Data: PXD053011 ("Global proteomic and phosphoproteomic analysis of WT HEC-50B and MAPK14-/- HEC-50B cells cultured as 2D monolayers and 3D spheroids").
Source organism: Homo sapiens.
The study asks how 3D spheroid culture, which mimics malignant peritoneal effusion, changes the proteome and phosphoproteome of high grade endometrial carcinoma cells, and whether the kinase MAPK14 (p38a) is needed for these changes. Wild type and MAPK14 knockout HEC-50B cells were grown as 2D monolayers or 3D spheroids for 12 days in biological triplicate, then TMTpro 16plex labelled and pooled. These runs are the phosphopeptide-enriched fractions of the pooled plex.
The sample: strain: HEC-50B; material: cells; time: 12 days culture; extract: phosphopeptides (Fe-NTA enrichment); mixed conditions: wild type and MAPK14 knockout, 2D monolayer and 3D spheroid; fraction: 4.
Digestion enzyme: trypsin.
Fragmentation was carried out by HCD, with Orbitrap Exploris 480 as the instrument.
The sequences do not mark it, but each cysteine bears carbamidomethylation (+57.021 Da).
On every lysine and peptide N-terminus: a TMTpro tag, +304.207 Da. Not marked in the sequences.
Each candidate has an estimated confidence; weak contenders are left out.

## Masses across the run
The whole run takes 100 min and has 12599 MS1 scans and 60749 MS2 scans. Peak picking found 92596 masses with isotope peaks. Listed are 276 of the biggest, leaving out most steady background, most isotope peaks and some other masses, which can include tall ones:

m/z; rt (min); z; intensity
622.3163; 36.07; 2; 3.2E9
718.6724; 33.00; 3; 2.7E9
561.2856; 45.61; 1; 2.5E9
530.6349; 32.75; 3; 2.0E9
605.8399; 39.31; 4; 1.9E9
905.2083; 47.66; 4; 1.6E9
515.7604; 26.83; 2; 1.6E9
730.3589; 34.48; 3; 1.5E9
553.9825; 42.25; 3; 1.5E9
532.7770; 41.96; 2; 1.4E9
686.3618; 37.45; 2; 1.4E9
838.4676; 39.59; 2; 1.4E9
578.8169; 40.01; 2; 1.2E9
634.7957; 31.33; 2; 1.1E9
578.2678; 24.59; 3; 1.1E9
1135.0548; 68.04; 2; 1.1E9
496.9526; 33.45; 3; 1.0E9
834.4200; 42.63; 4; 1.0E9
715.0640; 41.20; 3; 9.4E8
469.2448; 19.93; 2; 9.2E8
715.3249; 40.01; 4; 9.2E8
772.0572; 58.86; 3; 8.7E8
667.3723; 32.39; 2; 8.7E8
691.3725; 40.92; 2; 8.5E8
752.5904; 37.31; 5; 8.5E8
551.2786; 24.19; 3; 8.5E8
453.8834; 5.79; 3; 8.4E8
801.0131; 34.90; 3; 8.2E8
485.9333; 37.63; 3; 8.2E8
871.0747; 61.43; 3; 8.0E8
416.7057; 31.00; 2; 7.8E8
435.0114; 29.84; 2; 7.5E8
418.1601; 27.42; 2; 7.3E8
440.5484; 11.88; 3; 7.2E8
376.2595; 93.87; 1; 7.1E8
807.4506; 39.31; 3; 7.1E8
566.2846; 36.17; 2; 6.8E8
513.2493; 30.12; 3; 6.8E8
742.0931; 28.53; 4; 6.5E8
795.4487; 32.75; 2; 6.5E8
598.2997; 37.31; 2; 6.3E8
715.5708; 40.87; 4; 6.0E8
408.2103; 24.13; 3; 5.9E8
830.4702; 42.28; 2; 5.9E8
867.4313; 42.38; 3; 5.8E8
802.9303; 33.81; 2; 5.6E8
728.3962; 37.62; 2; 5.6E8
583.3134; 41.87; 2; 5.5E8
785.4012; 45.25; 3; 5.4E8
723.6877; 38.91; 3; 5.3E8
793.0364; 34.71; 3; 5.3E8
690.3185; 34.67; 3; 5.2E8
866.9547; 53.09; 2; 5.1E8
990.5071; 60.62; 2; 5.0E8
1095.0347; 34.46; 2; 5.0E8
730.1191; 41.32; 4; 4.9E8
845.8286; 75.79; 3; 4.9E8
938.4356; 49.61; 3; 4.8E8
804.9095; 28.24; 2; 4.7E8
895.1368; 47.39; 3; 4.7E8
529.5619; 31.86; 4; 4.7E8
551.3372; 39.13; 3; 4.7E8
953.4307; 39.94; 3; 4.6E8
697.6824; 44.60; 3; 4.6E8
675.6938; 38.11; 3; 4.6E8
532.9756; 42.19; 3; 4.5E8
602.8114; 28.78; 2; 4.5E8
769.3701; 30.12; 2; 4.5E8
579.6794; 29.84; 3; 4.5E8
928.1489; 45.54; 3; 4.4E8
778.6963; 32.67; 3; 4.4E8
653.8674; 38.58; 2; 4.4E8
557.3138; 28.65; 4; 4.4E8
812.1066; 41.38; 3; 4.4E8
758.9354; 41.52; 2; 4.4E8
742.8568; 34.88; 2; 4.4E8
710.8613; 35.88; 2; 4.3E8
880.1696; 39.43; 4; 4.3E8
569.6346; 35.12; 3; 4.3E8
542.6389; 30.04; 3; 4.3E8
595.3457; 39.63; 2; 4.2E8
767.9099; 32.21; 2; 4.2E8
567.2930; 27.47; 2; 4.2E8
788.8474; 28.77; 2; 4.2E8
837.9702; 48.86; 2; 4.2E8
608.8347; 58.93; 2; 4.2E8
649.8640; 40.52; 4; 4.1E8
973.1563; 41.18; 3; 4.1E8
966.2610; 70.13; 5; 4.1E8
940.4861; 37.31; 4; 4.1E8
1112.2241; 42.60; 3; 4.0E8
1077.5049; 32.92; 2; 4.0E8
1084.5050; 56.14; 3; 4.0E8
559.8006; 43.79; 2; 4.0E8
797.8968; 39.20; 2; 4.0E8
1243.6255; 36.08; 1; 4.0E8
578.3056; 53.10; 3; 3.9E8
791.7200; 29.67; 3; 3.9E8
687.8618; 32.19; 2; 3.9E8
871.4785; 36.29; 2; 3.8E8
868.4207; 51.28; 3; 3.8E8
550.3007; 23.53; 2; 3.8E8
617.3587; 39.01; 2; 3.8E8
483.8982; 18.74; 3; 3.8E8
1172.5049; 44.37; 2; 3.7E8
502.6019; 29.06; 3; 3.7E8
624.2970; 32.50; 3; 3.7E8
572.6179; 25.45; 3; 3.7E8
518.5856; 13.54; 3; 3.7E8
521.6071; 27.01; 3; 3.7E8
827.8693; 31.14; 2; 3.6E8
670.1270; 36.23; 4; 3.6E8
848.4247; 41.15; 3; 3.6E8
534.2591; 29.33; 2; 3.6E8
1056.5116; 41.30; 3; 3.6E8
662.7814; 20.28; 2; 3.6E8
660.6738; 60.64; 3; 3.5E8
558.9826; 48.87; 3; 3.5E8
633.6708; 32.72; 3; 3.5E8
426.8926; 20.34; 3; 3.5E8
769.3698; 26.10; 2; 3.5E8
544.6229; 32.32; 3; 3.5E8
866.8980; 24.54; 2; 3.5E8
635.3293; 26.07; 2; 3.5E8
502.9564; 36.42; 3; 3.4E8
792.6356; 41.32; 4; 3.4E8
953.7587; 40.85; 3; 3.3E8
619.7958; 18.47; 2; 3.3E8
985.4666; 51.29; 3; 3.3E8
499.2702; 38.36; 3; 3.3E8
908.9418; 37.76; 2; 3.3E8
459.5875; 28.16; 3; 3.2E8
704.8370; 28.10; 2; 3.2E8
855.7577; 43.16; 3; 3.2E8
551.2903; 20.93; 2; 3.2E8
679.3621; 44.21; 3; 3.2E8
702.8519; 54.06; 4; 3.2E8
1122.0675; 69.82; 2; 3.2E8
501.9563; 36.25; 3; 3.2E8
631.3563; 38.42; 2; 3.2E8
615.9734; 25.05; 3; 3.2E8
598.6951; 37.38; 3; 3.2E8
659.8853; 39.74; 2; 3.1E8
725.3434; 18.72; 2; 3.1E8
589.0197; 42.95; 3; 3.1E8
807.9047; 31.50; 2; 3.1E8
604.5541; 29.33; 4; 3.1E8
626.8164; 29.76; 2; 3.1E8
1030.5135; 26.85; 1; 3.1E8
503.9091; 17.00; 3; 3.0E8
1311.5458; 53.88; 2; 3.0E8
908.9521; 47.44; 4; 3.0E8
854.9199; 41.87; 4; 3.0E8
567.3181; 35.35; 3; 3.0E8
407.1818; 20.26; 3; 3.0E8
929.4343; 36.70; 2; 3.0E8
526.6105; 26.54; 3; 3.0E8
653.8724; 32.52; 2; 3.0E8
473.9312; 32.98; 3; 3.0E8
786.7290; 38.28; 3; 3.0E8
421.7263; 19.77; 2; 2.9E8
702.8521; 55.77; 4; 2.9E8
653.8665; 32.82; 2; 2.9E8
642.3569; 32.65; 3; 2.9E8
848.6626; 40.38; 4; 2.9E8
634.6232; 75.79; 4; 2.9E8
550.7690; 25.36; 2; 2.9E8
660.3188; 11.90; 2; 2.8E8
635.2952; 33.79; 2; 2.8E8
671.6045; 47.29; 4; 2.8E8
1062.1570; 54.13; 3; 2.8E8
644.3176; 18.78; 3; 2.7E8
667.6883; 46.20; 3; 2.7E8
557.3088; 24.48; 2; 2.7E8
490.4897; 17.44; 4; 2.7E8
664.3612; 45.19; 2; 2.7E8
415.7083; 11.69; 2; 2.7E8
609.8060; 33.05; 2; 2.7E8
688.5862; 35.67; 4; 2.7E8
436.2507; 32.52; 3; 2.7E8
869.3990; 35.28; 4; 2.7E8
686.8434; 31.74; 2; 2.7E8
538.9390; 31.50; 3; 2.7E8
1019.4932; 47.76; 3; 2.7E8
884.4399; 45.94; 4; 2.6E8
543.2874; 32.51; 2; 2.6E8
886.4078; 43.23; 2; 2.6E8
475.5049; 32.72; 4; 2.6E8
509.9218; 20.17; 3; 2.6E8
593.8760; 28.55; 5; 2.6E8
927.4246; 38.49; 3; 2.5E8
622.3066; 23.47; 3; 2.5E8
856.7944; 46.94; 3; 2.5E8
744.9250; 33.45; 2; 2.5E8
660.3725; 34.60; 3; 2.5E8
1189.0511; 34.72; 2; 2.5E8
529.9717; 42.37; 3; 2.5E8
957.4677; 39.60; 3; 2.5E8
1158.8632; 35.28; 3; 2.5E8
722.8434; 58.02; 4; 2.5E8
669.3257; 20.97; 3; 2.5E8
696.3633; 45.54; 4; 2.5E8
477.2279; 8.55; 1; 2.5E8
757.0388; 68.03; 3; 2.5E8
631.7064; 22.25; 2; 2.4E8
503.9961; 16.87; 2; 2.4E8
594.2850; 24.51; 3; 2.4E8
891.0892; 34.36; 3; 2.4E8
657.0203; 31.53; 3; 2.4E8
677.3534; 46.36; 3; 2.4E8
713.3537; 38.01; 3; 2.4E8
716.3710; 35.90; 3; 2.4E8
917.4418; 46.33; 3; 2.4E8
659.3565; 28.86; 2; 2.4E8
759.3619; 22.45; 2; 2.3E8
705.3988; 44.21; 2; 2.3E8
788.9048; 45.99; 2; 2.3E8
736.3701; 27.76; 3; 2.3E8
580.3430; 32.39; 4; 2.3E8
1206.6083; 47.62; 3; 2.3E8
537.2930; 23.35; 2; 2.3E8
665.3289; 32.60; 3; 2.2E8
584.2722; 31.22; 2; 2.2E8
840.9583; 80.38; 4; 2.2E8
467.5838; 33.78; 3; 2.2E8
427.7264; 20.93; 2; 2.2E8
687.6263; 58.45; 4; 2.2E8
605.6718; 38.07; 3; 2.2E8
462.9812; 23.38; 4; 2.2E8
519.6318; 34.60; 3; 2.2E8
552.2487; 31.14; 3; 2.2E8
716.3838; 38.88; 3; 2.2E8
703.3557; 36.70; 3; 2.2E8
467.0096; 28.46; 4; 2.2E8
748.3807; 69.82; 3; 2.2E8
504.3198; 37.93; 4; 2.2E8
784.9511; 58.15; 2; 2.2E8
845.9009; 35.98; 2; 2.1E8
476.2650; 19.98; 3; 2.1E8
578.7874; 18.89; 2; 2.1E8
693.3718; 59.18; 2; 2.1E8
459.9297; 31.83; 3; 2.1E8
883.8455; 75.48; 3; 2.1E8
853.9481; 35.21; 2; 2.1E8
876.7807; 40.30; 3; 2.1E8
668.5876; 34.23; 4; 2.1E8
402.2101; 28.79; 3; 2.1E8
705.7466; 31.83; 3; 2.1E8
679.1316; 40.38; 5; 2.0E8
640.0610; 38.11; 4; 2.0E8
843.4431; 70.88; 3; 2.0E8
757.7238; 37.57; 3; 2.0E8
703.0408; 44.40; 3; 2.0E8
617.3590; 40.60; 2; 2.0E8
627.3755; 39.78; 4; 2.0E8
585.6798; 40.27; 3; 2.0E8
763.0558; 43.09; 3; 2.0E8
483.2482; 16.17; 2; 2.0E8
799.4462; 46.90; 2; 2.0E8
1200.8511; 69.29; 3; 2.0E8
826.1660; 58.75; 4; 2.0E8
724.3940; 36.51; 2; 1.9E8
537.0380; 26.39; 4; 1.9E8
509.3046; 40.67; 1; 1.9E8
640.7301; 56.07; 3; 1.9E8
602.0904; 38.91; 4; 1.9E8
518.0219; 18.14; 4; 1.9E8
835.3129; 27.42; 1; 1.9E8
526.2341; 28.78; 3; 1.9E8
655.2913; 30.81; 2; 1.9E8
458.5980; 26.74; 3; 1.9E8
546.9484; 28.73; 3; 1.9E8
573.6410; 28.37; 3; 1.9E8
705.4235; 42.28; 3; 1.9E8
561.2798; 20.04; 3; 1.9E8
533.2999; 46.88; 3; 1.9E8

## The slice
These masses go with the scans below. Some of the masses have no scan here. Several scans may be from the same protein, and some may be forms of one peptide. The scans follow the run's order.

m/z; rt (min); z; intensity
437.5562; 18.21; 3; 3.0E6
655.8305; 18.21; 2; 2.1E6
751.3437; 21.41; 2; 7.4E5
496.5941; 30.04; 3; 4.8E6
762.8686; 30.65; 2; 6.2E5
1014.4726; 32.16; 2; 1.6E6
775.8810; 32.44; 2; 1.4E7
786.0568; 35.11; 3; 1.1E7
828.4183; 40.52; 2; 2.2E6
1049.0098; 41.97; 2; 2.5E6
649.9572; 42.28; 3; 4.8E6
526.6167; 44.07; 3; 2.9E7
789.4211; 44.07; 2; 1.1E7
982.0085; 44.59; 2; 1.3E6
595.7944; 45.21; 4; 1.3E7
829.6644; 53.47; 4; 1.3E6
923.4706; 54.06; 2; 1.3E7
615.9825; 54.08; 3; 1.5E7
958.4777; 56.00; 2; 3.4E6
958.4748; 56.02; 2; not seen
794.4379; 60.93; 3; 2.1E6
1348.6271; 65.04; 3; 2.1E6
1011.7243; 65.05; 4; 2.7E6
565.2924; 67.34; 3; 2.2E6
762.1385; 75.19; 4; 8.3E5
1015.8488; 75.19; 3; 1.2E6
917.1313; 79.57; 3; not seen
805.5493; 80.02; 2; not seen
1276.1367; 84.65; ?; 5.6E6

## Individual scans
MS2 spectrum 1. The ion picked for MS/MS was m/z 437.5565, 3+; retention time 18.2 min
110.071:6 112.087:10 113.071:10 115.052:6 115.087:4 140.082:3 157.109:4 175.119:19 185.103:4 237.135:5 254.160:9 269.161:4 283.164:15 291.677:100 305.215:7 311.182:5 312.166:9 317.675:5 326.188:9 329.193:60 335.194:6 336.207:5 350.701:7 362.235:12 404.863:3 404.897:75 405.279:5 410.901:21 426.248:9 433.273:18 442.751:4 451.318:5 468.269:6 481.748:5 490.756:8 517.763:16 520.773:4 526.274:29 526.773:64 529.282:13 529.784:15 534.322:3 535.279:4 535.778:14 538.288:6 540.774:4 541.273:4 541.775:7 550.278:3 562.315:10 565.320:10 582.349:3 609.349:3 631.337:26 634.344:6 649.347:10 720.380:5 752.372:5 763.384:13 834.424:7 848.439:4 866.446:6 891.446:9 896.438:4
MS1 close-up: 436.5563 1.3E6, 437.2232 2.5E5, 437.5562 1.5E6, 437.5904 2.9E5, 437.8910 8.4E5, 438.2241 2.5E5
Annotated peaks: 112.09 is imm. R-NH3; 157.11 is y1-H2O; 175.12 is y1; 254.16 is internal PR; 283.16 is y5-NH3 2+; 291.68 is y5 2+; 305.22 is whole tag; 311.18 is y3-H2O; 312.17 is y3-NH3; 326.19 is y6-H3PO4 2+; 329.19 is y3; 362.24 is b1; 404.90 is prec-H3PO4 3+; 405.28 is a2; 433.27 is b2; 442.75 is b6-H3PO4 2+; 468.27 is y4-NH3; 534.32 is a3; 562.32 is b3; 565.32 is y5-NH3; 582.35 is y5; 631.34 is b4-H3PO4
Ranking: {"GAES(+79.97)PRPGR": "high"}
Protein: Isoform 2 of Antigen peptide transporter 1 (TAP1, Q03518-2)

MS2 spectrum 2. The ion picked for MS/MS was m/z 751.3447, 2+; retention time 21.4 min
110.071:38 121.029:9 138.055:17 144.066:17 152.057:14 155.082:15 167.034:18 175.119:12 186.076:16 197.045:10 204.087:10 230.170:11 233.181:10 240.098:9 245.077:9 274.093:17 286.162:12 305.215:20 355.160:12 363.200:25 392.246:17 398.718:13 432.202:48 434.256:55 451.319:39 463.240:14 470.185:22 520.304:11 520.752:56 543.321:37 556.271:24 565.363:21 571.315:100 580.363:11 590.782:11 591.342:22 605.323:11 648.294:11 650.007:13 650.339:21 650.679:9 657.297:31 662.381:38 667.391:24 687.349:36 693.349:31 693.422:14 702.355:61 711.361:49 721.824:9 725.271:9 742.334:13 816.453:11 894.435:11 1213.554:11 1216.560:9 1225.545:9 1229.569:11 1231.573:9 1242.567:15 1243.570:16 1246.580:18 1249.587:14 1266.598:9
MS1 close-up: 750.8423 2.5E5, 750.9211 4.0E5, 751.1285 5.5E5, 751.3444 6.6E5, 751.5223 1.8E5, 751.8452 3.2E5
Annotated peaks: 175.12 is y1; 305.22 is whole tag; 392.25 is b1; 432.20 is y3; 520.30 is b2; 591.34 is b3; 662.38 is b4; 702.36 is prec-H3PO4 2+; 742.33 is prec-H2O 2+; 816.45 is b6
Ranking: {"SQAAPGSS(+79.97)PCR": "fairly high", "SQAAPGS(+79.97)SPCR": "very low"}
The peaks do not settle the modification site.
Protein: Actin filament-associated protein 1 (AFAP1, Q8N556)

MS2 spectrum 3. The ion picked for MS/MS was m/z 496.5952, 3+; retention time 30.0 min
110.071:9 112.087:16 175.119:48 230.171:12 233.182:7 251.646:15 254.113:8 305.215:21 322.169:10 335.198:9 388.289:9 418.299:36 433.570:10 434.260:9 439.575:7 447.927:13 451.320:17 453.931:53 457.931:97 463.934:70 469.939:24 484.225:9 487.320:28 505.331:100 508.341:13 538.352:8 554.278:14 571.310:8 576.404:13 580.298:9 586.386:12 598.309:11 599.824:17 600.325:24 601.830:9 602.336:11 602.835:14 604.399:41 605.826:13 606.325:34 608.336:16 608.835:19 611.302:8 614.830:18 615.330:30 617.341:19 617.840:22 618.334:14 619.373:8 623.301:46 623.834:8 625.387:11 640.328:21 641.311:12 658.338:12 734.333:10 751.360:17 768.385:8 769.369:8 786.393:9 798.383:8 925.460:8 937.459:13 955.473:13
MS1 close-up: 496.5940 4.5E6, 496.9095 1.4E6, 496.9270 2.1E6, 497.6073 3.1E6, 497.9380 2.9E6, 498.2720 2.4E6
Annotated peaks: 112.09 is imm. R-NH3; 175.12 is y1; 251.65 is y4 2+; 305.22 is whole tag; 418.30 is b1; 463.93 is prec-H3PO4 3+; 487.32 is b2-H2O; 505.33 is b2; 571.31 is y5-H3PO4; 576.40 is a3; 586.39 is b3-H2O; 604.40 is b3; 608.34 is b9-H3PO4 2+; 608.84 is b9-H3PO4 2+ iso1; 658.34 is y6-H3PO4; 786.39 is y7-H3PO4
Ranking: {"LSVQSS(+79.97)GNRR": "medium", "LSVQS(+79.97)SGNRR": "very low"}
The peaks do not settle the modification site.
Protein: Exocyst complex component 1 (EXOC1, Q9NV70)

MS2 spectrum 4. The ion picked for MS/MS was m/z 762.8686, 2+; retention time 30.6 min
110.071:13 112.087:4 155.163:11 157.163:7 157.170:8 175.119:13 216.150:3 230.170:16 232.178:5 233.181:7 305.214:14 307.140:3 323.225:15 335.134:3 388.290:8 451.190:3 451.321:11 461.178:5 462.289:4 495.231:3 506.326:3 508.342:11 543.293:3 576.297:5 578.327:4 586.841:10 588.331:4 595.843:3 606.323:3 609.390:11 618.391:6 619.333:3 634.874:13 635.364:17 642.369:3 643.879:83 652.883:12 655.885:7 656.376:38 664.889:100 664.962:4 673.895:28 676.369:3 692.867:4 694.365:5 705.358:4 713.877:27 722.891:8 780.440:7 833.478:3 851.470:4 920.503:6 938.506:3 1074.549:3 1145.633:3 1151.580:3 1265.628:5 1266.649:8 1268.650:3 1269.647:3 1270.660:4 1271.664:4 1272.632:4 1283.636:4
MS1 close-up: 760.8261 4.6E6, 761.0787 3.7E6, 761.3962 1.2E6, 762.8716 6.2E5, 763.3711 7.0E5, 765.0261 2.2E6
Annotated peaks: 112.09 is imm. R-NH3; 175.12 is y1; 305.21 is whole tag; 576.30 is b3-H3PO4; 713.88 is prec-H3PO4 2+; 780.44 is y7; 833.48 is y8-H2O; 851.47 is y8; 920.50 is y9-H2O; 938.51 is y9
Ranking: {"S(+79.97)DSAPPTPVNR": "very low", "SDS(+79.97)APPTPVNR": "very low"}
The peaks do not settle the modification site.
Protein: Ral GTPase-activating protein subunit beta (RALGAPB, Q86X10), if the peptide is right

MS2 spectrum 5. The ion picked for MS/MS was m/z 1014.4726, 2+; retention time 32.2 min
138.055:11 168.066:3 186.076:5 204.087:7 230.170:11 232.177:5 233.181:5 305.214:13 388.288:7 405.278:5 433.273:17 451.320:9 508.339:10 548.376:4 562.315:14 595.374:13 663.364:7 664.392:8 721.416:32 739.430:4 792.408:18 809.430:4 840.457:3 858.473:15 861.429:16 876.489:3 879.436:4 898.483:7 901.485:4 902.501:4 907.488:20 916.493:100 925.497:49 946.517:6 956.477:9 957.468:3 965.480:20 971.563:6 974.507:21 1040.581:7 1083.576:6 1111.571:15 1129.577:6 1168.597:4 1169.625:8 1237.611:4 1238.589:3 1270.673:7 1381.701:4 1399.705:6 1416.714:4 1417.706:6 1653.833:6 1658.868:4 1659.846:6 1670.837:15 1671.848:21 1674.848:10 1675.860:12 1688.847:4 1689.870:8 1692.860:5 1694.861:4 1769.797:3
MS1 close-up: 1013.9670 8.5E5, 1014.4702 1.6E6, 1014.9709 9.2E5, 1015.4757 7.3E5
Annotated peaks: 305.21 is whole tag; 405.28 is a1; 433.27 is b1; 451.32 is y1; 508.34 is y2; 562.32 is b2; 595.37 is y3; 663.36 is b3; 664.39 is y4-H3PO4; 721.42 is y5-H3PO4; 792.41 is b4; 858.47 is y6-H3PO4; 861.43 is b5-H3PO4; 965.48 is prec-H3PO4 2+; 971.56 is y7-H3PO4; 974.51 is b6-H3PO4; 1111.57 is b7-H3PO4; 1168.60 is b8-H3PO4
Ranking: {"QETES(+79.97)LHGS(+79.97)SGK": "high"}
Protein: Exocyst complex component 1 (EXOC1, Q9NV70)

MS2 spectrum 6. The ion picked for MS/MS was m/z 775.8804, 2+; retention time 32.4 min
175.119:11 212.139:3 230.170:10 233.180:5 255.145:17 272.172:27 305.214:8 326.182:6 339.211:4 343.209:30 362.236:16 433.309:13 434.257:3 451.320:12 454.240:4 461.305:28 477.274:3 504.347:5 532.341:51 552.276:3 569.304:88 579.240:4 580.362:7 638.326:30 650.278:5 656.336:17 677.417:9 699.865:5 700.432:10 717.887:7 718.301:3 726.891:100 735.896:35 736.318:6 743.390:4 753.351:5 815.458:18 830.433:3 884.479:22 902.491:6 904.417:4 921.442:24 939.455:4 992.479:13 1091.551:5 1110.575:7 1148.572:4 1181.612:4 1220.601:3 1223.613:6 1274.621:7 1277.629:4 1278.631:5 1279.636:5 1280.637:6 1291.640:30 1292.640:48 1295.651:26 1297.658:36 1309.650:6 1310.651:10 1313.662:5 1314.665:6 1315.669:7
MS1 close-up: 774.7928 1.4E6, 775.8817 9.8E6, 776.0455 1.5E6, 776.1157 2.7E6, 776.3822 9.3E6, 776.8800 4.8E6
Annotated peaks: 175.12 is y1; 255.15 is y2-NH3; 272.17 is y2; 305.21 is whole tag; 326.18 is y3-NH3; 343.21 is y3; 362.24 is b1; 433.31 is a2; 454.24 is y4-H2O; 461.31 is b2; 504.35 is a3; 532.34 is b3; 552.28 is y5-NH3; 569.30 is y5; 638.33 is y6-H3PO4; 700.43 is b5; 726.89 is prec-H3PO4 2+; 753.35 is y7-H3PO4; 815.46 is b6; 884.48 is b7-H3PO4; 921.44 is y9-H3PO4; 992.48 is y10-H3PO4; 1091.55 is y11-H3PO4; 1110.58 is b9-H3PO4; 1181.61 is b10-H3PO4
Ranking: {"GVAPADS(+79.97)PEAPR": "high"}
Protein: Ankyrin repeat and IBR domain-containing protein 1 (ANKIB1, Q9P2G1)

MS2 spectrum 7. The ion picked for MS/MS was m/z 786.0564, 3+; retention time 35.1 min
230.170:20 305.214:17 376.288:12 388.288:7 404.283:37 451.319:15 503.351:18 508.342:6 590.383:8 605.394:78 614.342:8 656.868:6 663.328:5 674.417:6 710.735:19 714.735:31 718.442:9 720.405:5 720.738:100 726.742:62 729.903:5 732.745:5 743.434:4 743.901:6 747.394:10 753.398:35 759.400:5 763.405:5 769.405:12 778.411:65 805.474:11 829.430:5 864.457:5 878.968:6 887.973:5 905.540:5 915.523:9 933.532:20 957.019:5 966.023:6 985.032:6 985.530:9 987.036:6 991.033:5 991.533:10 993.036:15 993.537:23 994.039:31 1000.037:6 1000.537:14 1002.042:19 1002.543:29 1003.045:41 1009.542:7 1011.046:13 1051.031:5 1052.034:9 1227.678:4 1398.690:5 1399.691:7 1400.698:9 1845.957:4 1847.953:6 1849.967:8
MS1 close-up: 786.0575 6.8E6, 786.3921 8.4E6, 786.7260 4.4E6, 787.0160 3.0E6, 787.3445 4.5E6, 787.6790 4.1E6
Annotated peaks: 305.21 is whole tag; 376.29 is a1; 404.28 is b1; 451.32 is y1; 503.35 is b2; 508.34 is y2; 590.38 is b3; 605.39 is y3; 656.87 is b10-H3PO4 2+; 663.33 is y10-H3PO4 2+; 674.42 is y4-H3PO4; 718.44 is b4; 743.90 is b12-H3PO4 2+; 753.40 is prec-H3PO4 3+; 805.47 is b5; 905.54 is a6; 915.52 is b6-H2O; 933.53 is b6
Ranking: {"VVSQSQPGS(+79.97)RSSS(+79.97)PGK": "medium", "VVSQSQPGSRSS(+79.97)S(+79.97)PGK": "very low", "VVSQSQPGSRS(+79.97)SS(+79.97)PGK": "very low"}
The peaks do not settle the modification site.
Protein: Isoform 4 of CLIP-associating protein 1 (CLASP1, Q7Z460-4)

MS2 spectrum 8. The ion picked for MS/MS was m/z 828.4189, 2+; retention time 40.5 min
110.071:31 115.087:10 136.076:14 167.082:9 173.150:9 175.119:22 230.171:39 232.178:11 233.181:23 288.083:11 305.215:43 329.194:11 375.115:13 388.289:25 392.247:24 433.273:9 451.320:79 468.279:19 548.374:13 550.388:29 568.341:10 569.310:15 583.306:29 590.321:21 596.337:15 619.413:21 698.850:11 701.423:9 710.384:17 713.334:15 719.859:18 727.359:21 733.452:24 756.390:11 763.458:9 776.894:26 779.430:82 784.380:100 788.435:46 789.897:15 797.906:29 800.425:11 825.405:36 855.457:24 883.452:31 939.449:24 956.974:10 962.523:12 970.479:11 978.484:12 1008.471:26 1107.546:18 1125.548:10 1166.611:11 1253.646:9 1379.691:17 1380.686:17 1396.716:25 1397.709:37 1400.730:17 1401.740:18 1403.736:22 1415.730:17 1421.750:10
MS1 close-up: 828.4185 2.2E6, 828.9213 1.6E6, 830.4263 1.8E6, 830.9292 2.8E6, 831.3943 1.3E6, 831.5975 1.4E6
Annotated peaks: 305.22 is whole tag; 392.25 is b1; 451.32 is y1; 550.39 is y2; 568.34 is a3; 596.34 is b3; 619.41 is y3-H3PO4; 710.38 is b4; 733.45 is y4-H3PO4; 779.43 is prec-H3PO4 2+; 825.41 is b5; 939.45 is b6; 962.52 is y6-H3PO4; 1008.47 is b7-H3PO4; 1107.55 is b8-H3PO4; 1166.61 is y8-H3PO4
Ranking: {"SGFNDNS(+79.97)VK": "high"}
Protein: 5'-3' exoribonuclease 1 (XRN1, Q8IZH2)

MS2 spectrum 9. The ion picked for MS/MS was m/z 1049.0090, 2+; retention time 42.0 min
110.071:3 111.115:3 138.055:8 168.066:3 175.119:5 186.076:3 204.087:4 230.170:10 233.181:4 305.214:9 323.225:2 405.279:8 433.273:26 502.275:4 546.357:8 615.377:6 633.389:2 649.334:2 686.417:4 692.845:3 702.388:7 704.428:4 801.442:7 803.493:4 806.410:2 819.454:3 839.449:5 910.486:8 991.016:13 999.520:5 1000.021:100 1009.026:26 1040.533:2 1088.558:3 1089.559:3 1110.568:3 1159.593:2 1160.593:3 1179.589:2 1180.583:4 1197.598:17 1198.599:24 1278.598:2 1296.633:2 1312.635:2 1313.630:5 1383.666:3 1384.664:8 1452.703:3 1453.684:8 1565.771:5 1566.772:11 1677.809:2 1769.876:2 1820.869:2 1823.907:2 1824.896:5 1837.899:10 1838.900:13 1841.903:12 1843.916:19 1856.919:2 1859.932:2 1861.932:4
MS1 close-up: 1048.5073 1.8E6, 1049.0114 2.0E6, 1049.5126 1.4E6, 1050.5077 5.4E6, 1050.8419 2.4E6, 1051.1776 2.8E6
Annotated peaks: 110.07 is imm. H; 175.12 is y1; 305.21 is whole tag; 405.28 is a1; 433.27 is b1; 502.28 is y4; 546.36 is b2; 615.38 is b3-H3PO4; 686.42 is b4-H3PO4; 702.39 is y6; 801.44 is b5-H3PO4; 839.45 is y7; 910.49 is y8; 999.52 is prec-H3PO4 2+; 1000.02 is prec-H3PO4 2+ iso1; 1088.56 is b8-H3PO4; 1089.56 is b8-H3PO4 iso1; 1110.57 is y10; 1159.59 is b9-H3PO4; 1160.59 is b9-H3PO4 iso1; 1179.59 is y11-H2O; 1180.58 is y11-NH3; 1197.60 is y11; 1198.60 is y11 iso1; 1312.64 is y12; 1313.63 is y12 iso1; 1383.67 is y13; 1384.66 is y13 iso1; 1565.77 is y15-H3PO4; 1566.77 is y15-H3PO4 iso1; 1823.91 is b15-H3PO4; 1824.90 is b15-H3PO4 iso1
Ranking: {"QLS(+79.97)ADSAEAHSLNVNR at M+1": "medium", "QLSADS(+79.97)AEAHSLNVNR at M+1": "very low"}
The peaks do not settle the modification site.
Protein: Serine/threonine-protein kinase SIK3 (SIK3, Q9Y2K2)

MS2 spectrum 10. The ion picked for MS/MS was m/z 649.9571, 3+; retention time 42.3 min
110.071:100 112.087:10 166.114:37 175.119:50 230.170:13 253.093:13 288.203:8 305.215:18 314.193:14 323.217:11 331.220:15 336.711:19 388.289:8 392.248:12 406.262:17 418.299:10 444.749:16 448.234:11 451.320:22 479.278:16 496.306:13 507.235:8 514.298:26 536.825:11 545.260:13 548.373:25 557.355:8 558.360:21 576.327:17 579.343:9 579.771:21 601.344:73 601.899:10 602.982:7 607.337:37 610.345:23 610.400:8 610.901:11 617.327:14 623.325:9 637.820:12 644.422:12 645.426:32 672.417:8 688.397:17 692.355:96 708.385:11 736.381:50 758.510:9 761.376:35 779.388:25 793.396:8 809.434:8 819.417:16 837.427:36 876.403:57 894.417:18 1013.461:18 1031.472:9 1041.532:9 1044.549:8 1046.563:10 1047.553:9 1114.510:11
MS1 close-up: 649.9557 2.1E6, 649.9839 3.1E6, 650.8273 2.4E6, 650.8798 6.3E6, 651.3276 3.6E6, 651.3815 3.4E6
Annotated peaks: 110.07 is imm. H; 112.09 is imm. R-NH3; 175.12 is y1; 253.09 is internal HD; 288.20 is y2; 305.22 is whole tag; 392.25 is b1; 448.23 is y3; 479.28 is b2; 507.24 is y8-H3PO4 2+; 545.26 is b7 2+; 579.34 is a3; 579.77 is b8-H3PO4 2+; 607.34 is b3; 692.36 is y5; 708.39 is a4; 736.38 is b4; 761.38 is y6-H3PO4; 809.43 is a5; 819.42 is b5-H2O; 837.43 is b5; 876.40 is y7-H3PO4; 1013.46 is y8-H3PO4; 1114.51 is y9-H3PO4
Ranking: {"SSQETHDS(+79.97)PFCLR": "high"}
Protein: DEP domain-containing mTOR-interacting protein (DEPTOR, Q8TB45)

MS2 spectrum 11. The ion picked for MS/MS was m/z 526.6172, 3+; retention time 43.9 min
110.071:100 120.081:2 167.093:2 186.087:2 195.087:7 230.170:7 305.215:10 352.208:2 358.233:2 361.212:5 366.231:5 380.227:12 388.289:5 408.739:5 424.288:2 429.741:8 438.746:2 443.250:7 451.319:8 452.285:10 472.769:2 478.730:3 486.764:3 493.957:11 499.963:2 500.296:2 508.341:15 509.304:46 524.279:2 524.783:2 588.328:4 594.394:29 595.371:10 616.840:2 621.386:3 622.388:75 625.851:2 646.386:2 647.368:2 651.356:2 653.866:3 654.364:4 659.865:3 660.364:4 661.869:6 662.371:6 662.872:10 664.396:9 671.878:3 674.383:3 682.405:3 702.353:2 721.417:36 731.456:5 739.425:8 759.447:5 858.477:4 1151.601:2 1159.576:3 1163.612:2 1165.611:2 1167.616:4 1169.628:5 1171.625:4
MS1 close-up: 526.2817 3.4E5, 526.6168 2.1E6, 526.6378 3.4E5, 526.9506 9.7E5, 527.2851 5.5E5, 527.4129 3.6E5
Annotated peaks: 110.07 is imm. H; 120.08 is imm. F; 167.09 is internal HG-CO; 195.09 is internal HG; 305.22 is whole tag; 361.21 is y5-H3PO4 2+; 380.23 is b4 2+; 408.74 is b5 2+; 424.29 is a1; 429.74 is y6-H3PO4 2+; 443.25 is b6-H3PO4 2+; 451.32 is y1; 452.29 is b1; 478.73 is y6 2+; 486.76 is b7-H3PO4 2+; 493.96 is prec-H3PO4 3+; 508.34 is y2; 509.30 is b2; 594.39 is a3; 595.37 is y3; 622.39 is b3; 664.40 is y4-H3PO4; 721.42 is y5-H3PO4; 731.46 is a4; 759.45 is b4; 858.48 is y6-H3PO4
Ranking: {"FGLHGS(+79.97)SGK": "high"}
Protein: a variant or close relative of Exocyst complex component 1 (EXOC1, Q9NV70)

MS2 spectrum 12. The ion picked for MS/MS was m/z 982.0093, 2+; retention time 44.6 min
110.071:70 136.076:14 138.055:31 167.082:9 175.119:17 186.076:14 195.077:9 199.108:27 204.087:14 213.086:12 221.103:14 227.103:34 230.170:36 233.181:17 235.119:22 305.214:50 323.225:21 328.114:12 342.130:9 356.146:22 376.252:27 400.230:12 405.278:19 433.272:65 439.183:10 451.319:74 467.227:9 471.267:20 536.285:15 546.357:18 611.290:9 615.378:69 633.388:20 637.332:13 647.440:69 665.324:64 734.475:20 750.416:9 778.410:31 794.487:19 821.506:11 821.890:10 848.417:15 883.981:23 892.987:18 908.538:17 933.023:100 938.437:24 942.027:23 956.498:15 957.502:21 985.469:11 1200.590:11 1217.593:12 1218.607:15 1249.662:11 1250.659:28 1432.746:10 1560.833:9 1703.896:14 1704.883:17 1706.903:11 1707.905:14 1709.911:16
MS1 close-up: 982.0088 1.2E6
Annotated peaks: 305.21 is whole tag; 342.13 is internal PED; 405.28 is a1; 433.27 is b1; 451.32 is y1; 546.36 is b2; 615.38 is b3-H3PO4; 647.44 is y3; 734.48 is y4; 821.51 is y5; 908.54 is y6; 956.50 is b6-H3PO4; 957.50 is b6-H3PO4 iso1; 1217.59 is b9-H3PO4; 1249.66 is y9; 1250.66 is y9 iso1
Ranking: {"QLS(+79.97)PEDSSSPVK at M+1": "high"}
Protein: Structure-specific endonuclease subunit EME1 (EME1, Q96AY2)

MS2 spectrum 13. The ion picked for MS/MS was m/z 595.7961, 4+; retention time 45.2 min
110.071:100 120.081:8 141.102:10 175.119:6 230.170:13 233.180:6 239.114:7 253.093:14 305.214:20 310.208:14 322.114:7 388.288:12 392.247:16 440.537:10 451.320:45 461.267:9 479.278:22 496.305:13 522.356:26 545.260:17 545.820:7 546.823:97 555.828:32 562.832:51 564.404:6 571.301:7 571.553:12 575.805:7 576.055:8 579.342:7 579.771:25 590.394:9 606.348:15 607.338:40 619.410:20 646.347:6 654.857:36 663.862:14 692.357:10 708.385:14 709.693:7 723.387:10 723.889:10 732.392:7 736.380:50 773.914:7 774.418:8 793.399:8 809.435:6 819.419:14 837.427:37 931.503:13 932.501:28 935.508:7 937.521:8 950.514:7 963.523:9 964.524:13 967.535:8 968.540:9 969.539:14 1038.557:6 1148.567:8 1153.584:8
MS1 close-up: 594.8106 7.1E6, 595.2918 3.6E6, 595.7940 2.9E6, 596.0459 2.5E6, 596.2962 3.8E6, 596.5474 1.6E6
Relative to scan 10, the neutral mass is about 432.31 Da heavier. The peaks in common include scan 10's b1, b2, b3, b4, b5 and b7 2+.
Annotated peaks: 110.07 is imm. H; 120.08 is imm. F; 239.11 is internal TH; 253.09 is internal HD; 305.21 is whole tag; 392.25 is b1; 451.32 is y1; 461.27 is b2-H2O; 479.28 is b2; 545.26 is b7 2+; 562.83 is y6 2+; 571.30 is prec-H3PO4 4+; 571.55 is prec-H3PO4 4+ iso1; 579.34 is a3; 579.77 is b8-H3PO4 2+; 590.39 is y2-NH3; 607.34 is b3; 654.86 is y8-H3PO4 2+; 708.39 is a4; 723.39 is y9-H3PO4 2+; 723.89 is y9-H3PO4 2+ iso1; 736.38 is b4; 773.91 is y10-H3PO4 2+; 774.42 is y10-H3PO4 2+ iso1; 809.44 is a5; 819.42 is b5-H2O; 837.43 is b5
Ranking: {"SSQETHDS(+79.97)PFCLRK": "high"}
Protein: DEP domain-containing mTOR-interacting protein (DEPTOR, Q8TB45)

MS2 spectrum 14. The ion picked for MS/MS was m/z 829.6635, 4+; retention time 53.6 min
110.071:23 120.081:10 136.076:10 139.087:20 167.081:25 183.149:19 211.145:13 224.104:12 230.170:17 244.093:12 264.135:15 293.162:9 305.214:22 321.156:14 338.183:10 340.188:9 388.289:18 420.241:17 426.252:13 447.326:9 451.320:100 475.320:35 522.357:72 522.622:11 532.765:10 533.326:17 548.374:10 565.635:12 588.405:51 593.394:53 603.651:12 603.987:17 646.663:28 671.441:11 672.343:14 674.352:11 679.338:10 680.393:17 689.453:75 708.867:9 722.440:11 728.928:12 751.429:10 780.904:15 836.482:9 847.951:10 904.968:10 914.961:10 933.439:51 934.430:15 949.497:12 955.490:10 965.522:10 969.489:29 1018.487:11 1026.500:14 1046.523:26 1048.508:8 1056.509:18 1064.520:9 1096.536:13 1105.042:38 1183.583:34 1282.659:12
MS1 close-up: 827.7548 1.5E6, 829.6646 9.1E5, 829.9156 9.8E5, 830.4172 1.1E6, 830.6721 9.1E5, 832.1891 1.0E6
Annotated peaks: 110.07 is imm. H; 136.08 is imm. Y; 305.21 is whole tag; 338.18 is internal HIS; 447.33 is a2; 475.32 is b2; 588.41 is b3; 671.44 is b4-H2O; 672.34 is y6; 689.45 is b4; 933.44 is y9; 1046.52 is y10; 1056.51 is y19 2+; 1096.54 is y20-NH3 2+; 1105.04 is y20 2+; 1183.58 is y11; 1282.66 is y12
Ranking: {"GLITPGS(+79.97)PPPAQQNQYVHISSSPQNTGR": "fairly high"}
Protein: Ataxin-1 (ATXN1, P54253)

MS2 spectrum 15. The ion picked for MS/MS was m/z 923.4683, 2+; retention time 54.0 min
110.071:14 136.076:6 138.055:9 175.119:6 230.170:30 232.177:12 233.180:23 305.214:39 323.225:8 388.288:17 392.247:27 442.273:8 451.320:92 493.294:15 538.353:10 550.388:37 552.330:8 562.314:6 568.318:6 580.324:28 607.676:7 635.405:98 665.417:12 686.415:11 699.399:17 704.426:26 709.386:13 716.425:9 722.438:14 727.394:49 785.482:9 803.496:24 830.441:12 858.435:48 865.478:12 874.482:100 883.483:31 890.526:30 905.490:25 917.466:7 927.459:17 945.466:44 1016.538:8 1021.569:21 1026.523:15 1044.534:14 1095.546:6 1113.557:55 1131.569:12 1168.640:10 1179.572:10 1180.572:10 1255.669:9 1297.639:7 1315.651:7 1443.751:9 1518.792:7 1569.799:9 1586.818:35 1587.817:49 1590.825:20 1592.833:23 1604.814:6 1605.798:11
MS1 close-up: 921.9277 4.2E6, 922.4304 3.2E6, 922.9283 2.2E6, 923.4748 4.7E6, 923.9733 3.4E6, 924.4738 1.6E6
Annotated peaks: 305.21 is whole tag; 392.25 is b1; 451.32 is y1; 493.29 is b2; 538.35 is y2; 552.33 is a3; 562.31 is b3-H2O; 580.32 is b3; 635.41 is y3; 699.40 is a4; 704.43 is y4-H3PO4; 709.39 is b4-H2O; 727.39 is b4; 803.50 is y5-H3PO4; 830.44 is a5; 858.44 is b5; 874.48 is prec-H3PO4 2+; 890.53 is y6-H3PO4; 927.46 is b6-H2O; 945.47 is b6; 1016.54 is a7; 1021.57 is y7-H3PO4; 1026.52 is b7-H2O; 1044.53 is b7; 1113.56 is b8-H3PO4; 1168.64 is y8-H3PO4; 1255.67 is y9-H3PO4; 1297.64 is b10-H3PO4
Ranking: {"STSFMSVS(+79.97)PSK": "high"}
Protein: DEP domain-containing mTOR-interacting protein (DEPTOR, Q8TB45)

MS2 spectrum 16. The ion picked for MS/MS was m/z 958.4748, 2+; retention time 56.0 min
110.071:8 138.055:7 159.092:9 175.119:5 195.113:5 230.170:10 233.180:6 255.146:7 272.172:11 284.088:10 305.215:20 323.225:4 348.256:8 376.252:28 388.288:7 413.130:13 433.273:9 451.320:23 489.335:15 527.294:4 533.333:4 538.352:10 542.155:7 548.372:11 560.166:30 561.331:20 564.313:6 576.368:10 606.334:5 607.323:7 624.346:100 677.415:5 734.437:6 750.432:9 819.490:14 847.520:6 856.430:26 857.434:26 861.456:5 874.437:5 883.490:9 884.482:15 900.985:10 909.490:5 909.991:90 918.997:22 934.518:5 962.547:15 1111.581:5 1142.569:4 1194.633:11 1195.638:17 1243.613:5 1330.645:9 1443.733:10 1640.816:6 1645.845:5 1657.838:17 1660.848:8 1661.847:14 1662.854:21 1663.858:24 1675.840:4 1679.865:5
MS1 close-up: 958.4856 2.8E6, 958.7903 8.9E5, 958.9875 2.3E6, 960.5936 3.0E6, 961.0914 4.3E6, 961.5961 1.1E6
Annotated peaks: 175.12 is y1; 255.15 is y2-NH3; 272.17 is y2; 305.22 is whole tag; 348.26 is a1; 376.25 is b1; 489.34 is b2; 527.29 is y5; 548.37 is a3; 576.37 is b3; 606.33 is y6-H2O; 607.32 is y6-NH3; 624.35 is y6; 677.42 is b4; 734.44 is b5; 847.52 is b6; 856.43 is y8-H3PO4; 857.43 is y8-H3PO4 iso1; 909.49 is prec-H3PO4 2+; 962.55 is b7; 1194.63 is b9-H3PO4
Ranking: {"ALSTGLDYS(+79.97)PPSAPR": "high"}
Protein: Ataxin-1 (ATXN1, P54253)

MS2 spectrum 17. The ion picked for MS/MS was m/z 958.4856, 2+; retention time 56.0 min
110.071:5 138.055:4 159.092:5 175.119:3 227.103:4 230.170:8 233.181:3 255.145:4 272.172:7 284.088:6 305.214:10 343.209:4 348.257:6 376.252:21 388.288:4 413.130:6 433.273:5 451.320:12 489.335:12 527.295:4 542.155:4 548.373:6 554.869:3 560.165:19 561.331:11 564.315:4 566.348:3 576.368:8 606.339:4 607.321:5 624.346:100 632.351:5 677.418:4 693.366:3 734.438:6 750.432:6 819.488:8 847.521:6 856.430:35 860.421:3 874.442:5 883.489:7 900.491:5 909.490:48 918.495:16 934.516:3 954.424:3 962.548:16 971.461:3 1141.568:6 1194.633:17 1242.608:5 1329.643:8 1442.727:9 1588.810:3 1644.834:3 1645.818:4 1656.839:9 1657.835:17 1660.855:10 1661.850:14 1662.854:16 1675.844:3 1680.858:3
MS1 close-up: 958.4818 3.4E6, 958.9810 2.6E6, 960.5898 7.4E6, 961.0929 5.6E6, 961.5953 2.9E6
Same precursor as scan 16 and at about the same time. Recurring here: scan 16's b4, b5, b6, b7, y1, y2, y5 and y6.
Annotated peaks: 175.12 is y1; 255.15 is y2-NH3; 272.17 is y2; 305.21 is whole tag; 343.21 is y3; 348.26 is a1; 376.25 is b1; 489.34 is b2; 527.30 is y5; 548.37 is a3; 576.37 is b3; 606.34 is y6-H2O; 607.32 is y6-NH3; 624.35 is y6; 677.42 is b4; 693.37 is y7-H3PO4; 734.44 is b5; 847.52 is b6; 856.43 is y8-H3PO4; 909.49 is prec-H3PO4 2+; 962.55 is b7; 971.46 is y9-H3PO4; 1141.57 is y11-H3PO4; 1194.63 is b9-H3PO4; 1242.61 is y12-H3PO4; 1329.64 is y13-H3PO4; 1442.73 is y14-H3PO4
Ranking: {"ALSTGLDYS(+79.97)PPSAPR": "fairly high"}
Protein: Ataxin-1 (ATXN1, P54253)

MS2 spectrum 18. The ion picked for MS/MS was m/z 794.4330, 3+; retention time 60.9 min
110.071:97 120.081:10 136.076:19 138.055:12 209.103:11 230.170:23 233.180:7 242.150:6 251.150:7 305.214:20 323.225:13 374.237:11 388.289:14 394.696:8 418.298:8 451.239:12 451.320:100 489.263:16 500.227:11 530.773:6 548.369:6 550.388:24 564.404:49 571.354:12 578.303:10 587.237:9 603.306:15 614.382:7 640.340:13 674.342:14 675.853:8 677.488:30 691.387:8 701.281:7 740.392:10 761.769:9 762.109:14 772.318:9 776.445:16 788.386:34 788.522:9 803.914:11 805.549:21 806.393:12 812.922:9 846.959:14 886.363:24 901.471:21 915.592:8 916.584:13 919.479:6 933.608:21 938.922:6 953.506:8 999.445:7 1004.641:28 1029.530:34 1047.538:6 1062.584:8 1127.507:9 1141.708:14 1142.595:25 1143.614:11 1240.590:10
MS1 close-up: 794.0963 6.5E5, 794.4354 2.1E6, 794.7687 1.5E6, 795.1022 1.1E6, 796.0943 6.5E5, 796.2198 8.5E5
Annotated peaks: 110.07 is imm. H; 209.10 is internal HA; 242.15 is internal IQ; 251.15 is internal LH; 305.21 is whole tag; 451.32 is y1; 489.26 is b2-H3PO4; 564.40 is y2; 571.35 is y7 2+; 587.24 is b2; 603.31 is b4-H3PO4; 640.34 is b10-H3PO4 2+; 674.34 is b5-H3PO4; 675.85 is b11-H3PO4 2+; 677.49 is y3; 701.28 is b4; 761.77 is prec-H3PO4 3+; 762.11 is prec-H3PO4 3+ iso1; 772.32 is b5; 788.39 is b6-H3PO4; 788.52 is y4-NH3; 803.91 is b13-H3PO4 2+; 805.55 is y4; 886.36 is b6; 901.47 is b7-H3PO4; 916.58 is y5-NH3; 933.61 is y5; 999.45 is b7; 1004.64 is y6; 1029.53 is b8-H3PO4; 1127.51 is b8; 1141.71 is y7; 1240.59 is b9
Ranking: {"S(+79.97)DGGANIQLHAQQLLK": "high"}
Protein: Serine/threonine-protein kinase SIK3 (SIK3, Q9Y2K2)

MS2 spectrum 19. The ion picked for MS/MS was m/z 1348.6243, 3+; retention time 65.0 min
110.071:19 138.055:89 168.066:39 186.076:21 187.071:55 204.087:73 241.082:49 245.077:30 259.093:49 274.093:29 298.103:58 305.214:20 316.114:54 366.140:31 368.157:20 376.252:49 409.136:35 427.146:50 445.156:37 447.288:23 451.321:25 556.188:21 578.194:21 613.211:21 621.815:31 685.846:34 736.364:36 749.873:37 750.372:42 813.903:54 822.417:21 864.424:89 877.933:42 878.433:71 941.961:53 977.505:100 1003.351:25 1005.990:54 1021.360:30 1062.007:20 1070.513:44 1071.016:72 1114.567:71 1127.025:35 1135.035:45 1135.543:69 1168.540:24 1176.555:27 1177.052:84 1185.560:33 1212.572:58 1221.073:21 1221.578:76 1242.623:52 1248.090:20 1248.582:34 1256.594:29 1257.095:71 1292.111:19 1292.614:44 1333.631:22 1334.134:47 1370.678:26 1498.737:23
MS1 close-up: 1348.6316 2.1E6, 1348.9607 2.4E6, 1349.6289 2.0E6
Annotated peaks: 110.07 is imm. H; 187.07 is internal GE; 241.08 is internal EE-H2O; 245.08 is y2-H2O; 259.09 is internal EE; 298.10 is internal GEE-H2O; 305.21 is whole tag; 316.11 is internal GEE; 376.25 is b1; 445.16 is internal GEEE; 447.29 is b2; 578.19 is y5; 621.82 is b8 2+; 685.85 is b9 2+; 736.36 is b4; 749.87 is b10 2+; 750.37 is b10 2+ iso1; 813.90 is b11 2+; 864.42 is b5; 877.93 is b12 2+; 878.43 is b12 2+ iso1; 941.96 is b13 2+; 977.51 is b6; 1003.35 is y9-H2O; 1005.99 is b14 2+; 1021.36 is y9; 1062.01 is b15-NH3 2+; 1070.51 is b15 2+; 1071.02 is b15 2+ iso1; 1114.57 is b7; 1135.04 is b16 2+; 1135.54 is b16 2+ iso1; 1176.56 is b17-H2O 2+; 1177.05 is b17-NH3 2+; 1185.56 is b17 2+; 1212.57 is b18-NH3 2+; 1221.07 is b18 2+; 1242.62 is b8; 1248.09 is b19-NH3 2+; 1248.58 is b19-NH3 2+ iso1; 1256.59 is b19 2+; 1257.10 is b19 2+ iso1; 1292.11 is b20 2+; 1292.61 is b20 2+ iso1; 1333.63 is b21-H2O 2+; 1334.13 is b21-NH3 2+; 1370.68 is b9; 1498.74 is b10
Ranking: {"AACEQLHQQQQQQQEETAAATLLLQGEEEGEED": "high"}
Protein: Transcriptional activator protein Pur-alpha (PURA, Q00577)

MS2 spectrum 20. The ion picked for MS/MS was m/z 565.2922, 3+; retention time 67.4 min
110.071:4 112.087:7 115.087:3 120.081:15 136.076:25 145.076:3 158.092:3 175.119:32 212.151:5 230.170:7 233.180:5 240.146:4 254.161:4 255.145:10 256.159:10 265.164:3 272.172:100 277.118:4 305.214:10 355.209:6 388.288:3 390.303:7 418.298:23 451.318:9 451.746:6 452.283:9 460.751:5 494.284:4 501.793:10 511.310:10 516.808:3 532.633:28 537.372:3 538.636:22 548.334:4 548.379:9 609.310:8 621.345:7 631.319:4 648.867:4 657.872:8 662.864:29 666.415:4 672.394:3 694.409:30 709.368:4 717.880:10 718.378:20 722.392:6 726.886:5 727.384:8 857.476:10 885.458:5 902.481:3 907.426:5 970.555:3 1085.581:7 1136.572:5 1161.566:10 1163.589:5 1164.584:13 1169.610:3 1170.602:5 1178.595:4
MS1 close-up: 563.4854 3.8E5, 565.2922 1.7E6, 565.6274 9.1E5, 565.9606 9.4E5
Annotated peaks: 112.09 is imm. R-NH3; 120.08 is imm. F; 136.08 is imm. Y; 158.09 is y1-NH3; 175.12 is y1; 254.16 is y2-H2O; 255.15 is y2-NH3; 256.16 is y4-H3PO4 2+; 272.17 is y2; 277.12 is internal FE; 305.21 is whole tag; 355.21 is y3-H3PO4; 390.30 is a1; 418.30 is b1; 451.75 is y7-H3PO4 2+; 511.31 is y4-H3PO4; 532.63 is prec-H3PO4 3+; 537.37 is a2; 621.35 is b7 2+; 662.86 is b8-H3PO4 2+; 666.42 is a3; 694.41 is b3; 857.48 is b4; 902.48 is y7-H3PO4; 970.56 is b5; 1085.58 is b6; 1178.60 is y9-H3PO4
Ranking: {"IFEYLDRT(+79.97)PR": "high"}
Protein: Isoform 2 of Antigen peptide transporter 1 (TAP1, Q03518-2) (or a close relative)

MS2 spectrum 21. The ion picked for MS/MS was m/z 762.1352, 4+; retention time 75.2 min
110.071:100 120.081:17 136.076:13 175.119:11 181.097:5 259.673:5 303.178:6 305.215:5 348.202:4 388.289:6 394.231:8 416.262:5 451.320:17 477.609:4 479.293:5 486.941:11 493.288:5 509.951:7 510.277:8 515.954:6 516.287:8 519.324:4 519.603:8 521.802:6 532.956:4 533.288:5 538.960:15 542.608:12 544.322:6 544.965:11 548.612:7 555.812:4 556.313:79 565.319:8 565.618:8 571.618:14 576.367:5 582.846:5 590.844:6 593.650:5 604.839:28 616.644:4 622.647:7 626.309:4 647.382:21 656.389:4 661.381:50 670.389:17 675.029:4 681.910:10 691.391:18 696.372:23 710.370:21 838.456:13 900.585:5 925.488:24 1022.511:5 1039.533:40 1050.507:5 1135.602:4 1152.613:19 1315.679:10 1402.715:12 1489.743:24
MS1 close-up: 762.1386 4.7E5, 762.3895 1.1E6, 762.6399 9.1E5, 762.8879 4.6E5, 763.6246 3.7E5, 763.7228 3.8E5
Annotated peaks: 110.07 is imm. H; 120.08 is imm. F; 136.08 is imm. Y; 175.12 is y1; 259.67 is b2 2+; 303.18 is y2; 305.22 is whole tag; 348.20 is internal PLH; 416.26 is y3; 493.29 is b6 2+; 519.60 is b11 3+; 521.80 is b7 2+; 544.32 is y4; 548.61 is b12 3+; 556.31 is b8-H3PO4 2+; 604.84 is b9-H3PO4 2+; 661.38 is b10-H3PO4 2+; 691.39 is y5; 710.37 is b10 2+; 838.46 is y6; 925.49 is y7; 1022.51 is y8-NH3; 1039.53 is y8; 1152.61 is y9; 1315.68 is y10; 1402.72 is y11; 1489.74 is y12
Ranking: {"GRPEQLGS(+79.97)PLHSSYLNSFFQLQR": "fairly high"}
Protein: Zinc finger CCHC domain-containing protein 24 (ZCCHC24, Q8N2G6)

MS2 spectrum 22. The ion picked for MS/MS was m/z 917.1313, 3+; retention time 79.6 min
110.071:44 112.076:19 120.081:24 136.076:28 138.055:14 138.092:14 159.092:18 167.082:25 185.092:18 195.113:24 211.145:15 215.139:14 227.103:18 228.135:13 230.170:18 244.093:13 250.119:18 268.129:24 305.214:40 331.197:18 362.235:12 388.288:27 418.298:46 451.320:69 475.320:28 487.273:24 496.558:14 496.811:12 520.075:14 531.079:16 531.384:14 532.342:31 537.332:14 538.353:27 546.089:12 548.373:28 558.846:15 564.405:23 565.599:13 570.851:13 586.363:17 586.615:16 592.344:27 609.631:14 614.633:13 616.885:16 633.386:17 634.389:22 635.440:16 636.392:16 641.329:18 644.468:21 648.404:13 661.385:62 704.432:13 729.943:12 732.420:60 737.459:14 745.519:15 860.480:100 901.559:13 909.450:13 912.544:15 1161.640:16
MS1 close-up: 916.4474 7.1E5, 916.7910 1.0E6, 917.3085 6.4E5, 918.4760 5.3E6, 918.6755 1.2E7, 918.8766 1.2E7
Annotated peaks: 215.14 is y2-H2O; 305.21 is whole tag; 418.30 is b1; 532.34 is b2; 633.39 is a3; 634.39 is a3 iso1; 661.39 is b3; 732.42 is b4; 860.48 is b5
Ranking: {"LNEAQPSTIATSMRDSLIDS(+79.97)LT at M+2": "very low"}
Protein: Eukaryotic translation initiation factor 6 (EIF6, P56537), if the peptide is right

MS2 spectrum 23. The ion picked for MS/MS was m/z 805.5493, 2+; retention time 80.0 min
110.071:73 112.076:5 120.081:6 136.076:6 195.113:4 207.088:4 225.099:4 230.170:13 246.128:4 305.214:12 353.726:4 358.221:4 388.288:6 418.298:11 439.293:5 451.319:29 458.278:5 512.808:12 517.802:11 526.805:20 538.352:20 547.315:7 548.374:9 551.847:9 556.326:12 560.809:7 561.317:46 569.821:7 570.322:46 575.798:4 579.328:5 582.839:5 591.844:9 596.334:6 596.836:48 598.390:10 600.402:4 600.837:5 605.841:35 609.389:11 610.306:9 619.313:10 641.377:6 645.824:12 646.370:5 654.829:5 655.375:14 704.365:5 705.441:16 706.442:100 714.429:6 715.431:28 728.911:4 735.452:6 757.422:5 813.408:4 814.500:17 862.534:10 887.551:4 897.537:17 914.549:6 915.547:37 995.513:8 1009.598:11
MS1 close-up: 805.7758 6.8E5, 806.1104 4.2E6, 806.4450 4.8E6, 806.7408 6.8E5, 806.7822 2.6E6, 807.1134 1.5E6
Annotated peaks: no assignments
Ranking: unknown

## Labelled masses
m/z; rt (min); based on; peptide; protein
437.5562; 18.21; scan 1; GAES(+79.97)PRPGR; TAP1
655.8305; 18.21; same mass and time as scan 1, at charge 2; GAES(+79.97)PRPGR; TAP1
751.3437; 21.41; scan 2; SQAAPGSS(+79.97)PCR (site uncertain); AFAP1
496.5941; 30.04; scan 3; LSVQSS(+79.97)GNRR (site uncertain); EXOC1
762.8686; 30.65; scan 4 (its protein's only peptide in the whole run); S(+79.97)DSAPPTPVNR (only a guess); RALGAPB, if the peptide is right (rests on one peptide)
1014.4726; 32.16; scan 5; QETES(+79.97)LHGS(+79.97)SGK; EXOC1
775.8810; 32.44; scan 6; GVAPADS(+79.97)PEAPR; ANKIB1
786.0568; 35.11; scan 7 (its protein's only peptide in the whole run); VVSQSQPGS(+79.97)RSSS(+79.97)PGK (site uncertain); CLASP1 (rests on one peptide)
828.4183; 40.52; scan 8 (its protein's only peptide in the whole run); SGFNDNS(+79.97)VK; XRN1 (rests on one peptide)
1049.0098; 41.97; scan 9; QLS(+79.97)ADSAEAHSLNVNR at M+1 (site uncertain); SIK3
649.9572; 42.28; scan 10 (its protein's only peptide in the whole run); SSQETHDS(+79.97)PFCLR; DEPTOR (rests on one peptide)
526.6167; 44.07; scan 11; FGLHGS(+79.97)SGK; a variant or close relative of EXOC1
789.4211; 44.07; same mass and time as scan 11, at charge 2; FGLHGS(+79.97)SGK; a variant or close relative of EXOC1
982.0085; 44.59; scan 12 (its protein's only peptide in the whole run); QLS(+79.97)PEDSSSPVK at M+1; EME1 (rests on one peptide)
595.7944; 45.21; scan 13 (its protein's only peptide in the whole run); SSQETHDS(+79.97)PFCLRK; DEPTOR (rests on one peptide)
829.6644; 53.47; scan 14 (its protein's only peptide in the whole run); GLITPGS(+79.97)PPPAQQNQYVHISSSPQNTGR; ATXN1 (rests on one peptide)
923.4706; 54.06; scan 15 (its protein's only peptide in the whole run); STSFMSVS(+79.97)PSK; DEPTOR (rests on one peptide)
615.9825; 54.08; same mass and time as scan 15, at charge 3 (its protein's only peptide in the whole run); STSFMSVS(+79.97)PSK; DEPTOR (rests on one peptide)
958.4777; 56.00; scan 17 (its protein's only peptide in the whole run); ALSTGLDYS(+79.97)PPSAPR; ATXN1 (rests on one peptide)
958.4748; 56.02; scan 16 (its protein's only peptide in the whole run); ALSTGLDYS(+79.97)PPSAPR; ATXN1 (rests on one peptide)
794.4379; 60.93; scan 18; S(+79.97)DGGANIQLHAQQLLK; SIK3
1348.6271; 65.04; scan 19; AACEQLHQQQQQQQEETAAATLLLQGEEEGEED; PURA
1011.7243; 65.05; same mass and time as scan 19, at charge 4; AACEQLHQQQQQQQEETAAATLLLQGEEEGEED; PURA
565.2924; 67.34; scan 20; IFEYLDRT(+79.97)PR; TAP1 (or a close relative)
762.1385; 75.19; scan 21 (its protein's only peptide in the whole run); GRPEQLGS(+79.97)PLHSSYLNSFFQLQR; ZCCHC24 (rests on one peptide)
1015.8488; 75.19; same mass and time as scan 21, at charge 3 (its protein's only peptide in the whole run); GRPEQLGS(+79.97)PLHSSYLNSFFQLQR; ZCCHC24 (rests on one peptide)
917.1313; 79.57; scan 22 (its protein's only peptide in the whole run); LNEAQPSTIATSMRDSLIDS(+79.97)LT at M+2 (only a guess); EIF6, if the peptide is right (rests on one peptide)
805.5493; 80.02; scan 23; unassigned; -
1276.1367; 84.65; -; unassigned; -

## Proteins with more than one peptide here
- Scans 1 and 20: 2 peptides of Isoform 2 of Antigen peptide transporter 1 (TAP1, Q03518-2). These scans cover residues 44-52 and 538-547 of its 808 residues. 1 of the peptides could also come from a close relative.
- Scans 3, 5 and 11: 3 peptides of Exocyst complex component 1 (EXOC1, Q9NV70) or of its close relatives.
- Scans 9 and 18: 2 peptides of Serine/threonine-protein kinase SIK3 (SIK3, Q9Y2K2). These scans cover residues 551-566 and 864-879 of its 1321 residues.
- Scans 10, 13 and 15: 3 peptides of DEP domain-containing mTOR-interacting protein (DEPTOR, Q8TB45). These scans cover residues 237-250 and 258-268 of its 409 residues.
- Scans 14, 16 and 17: 2 peptides of Ataxin-1 (ATXN1, P54253). These scans cover residues 80-94 and 232-259 of its 815 residues.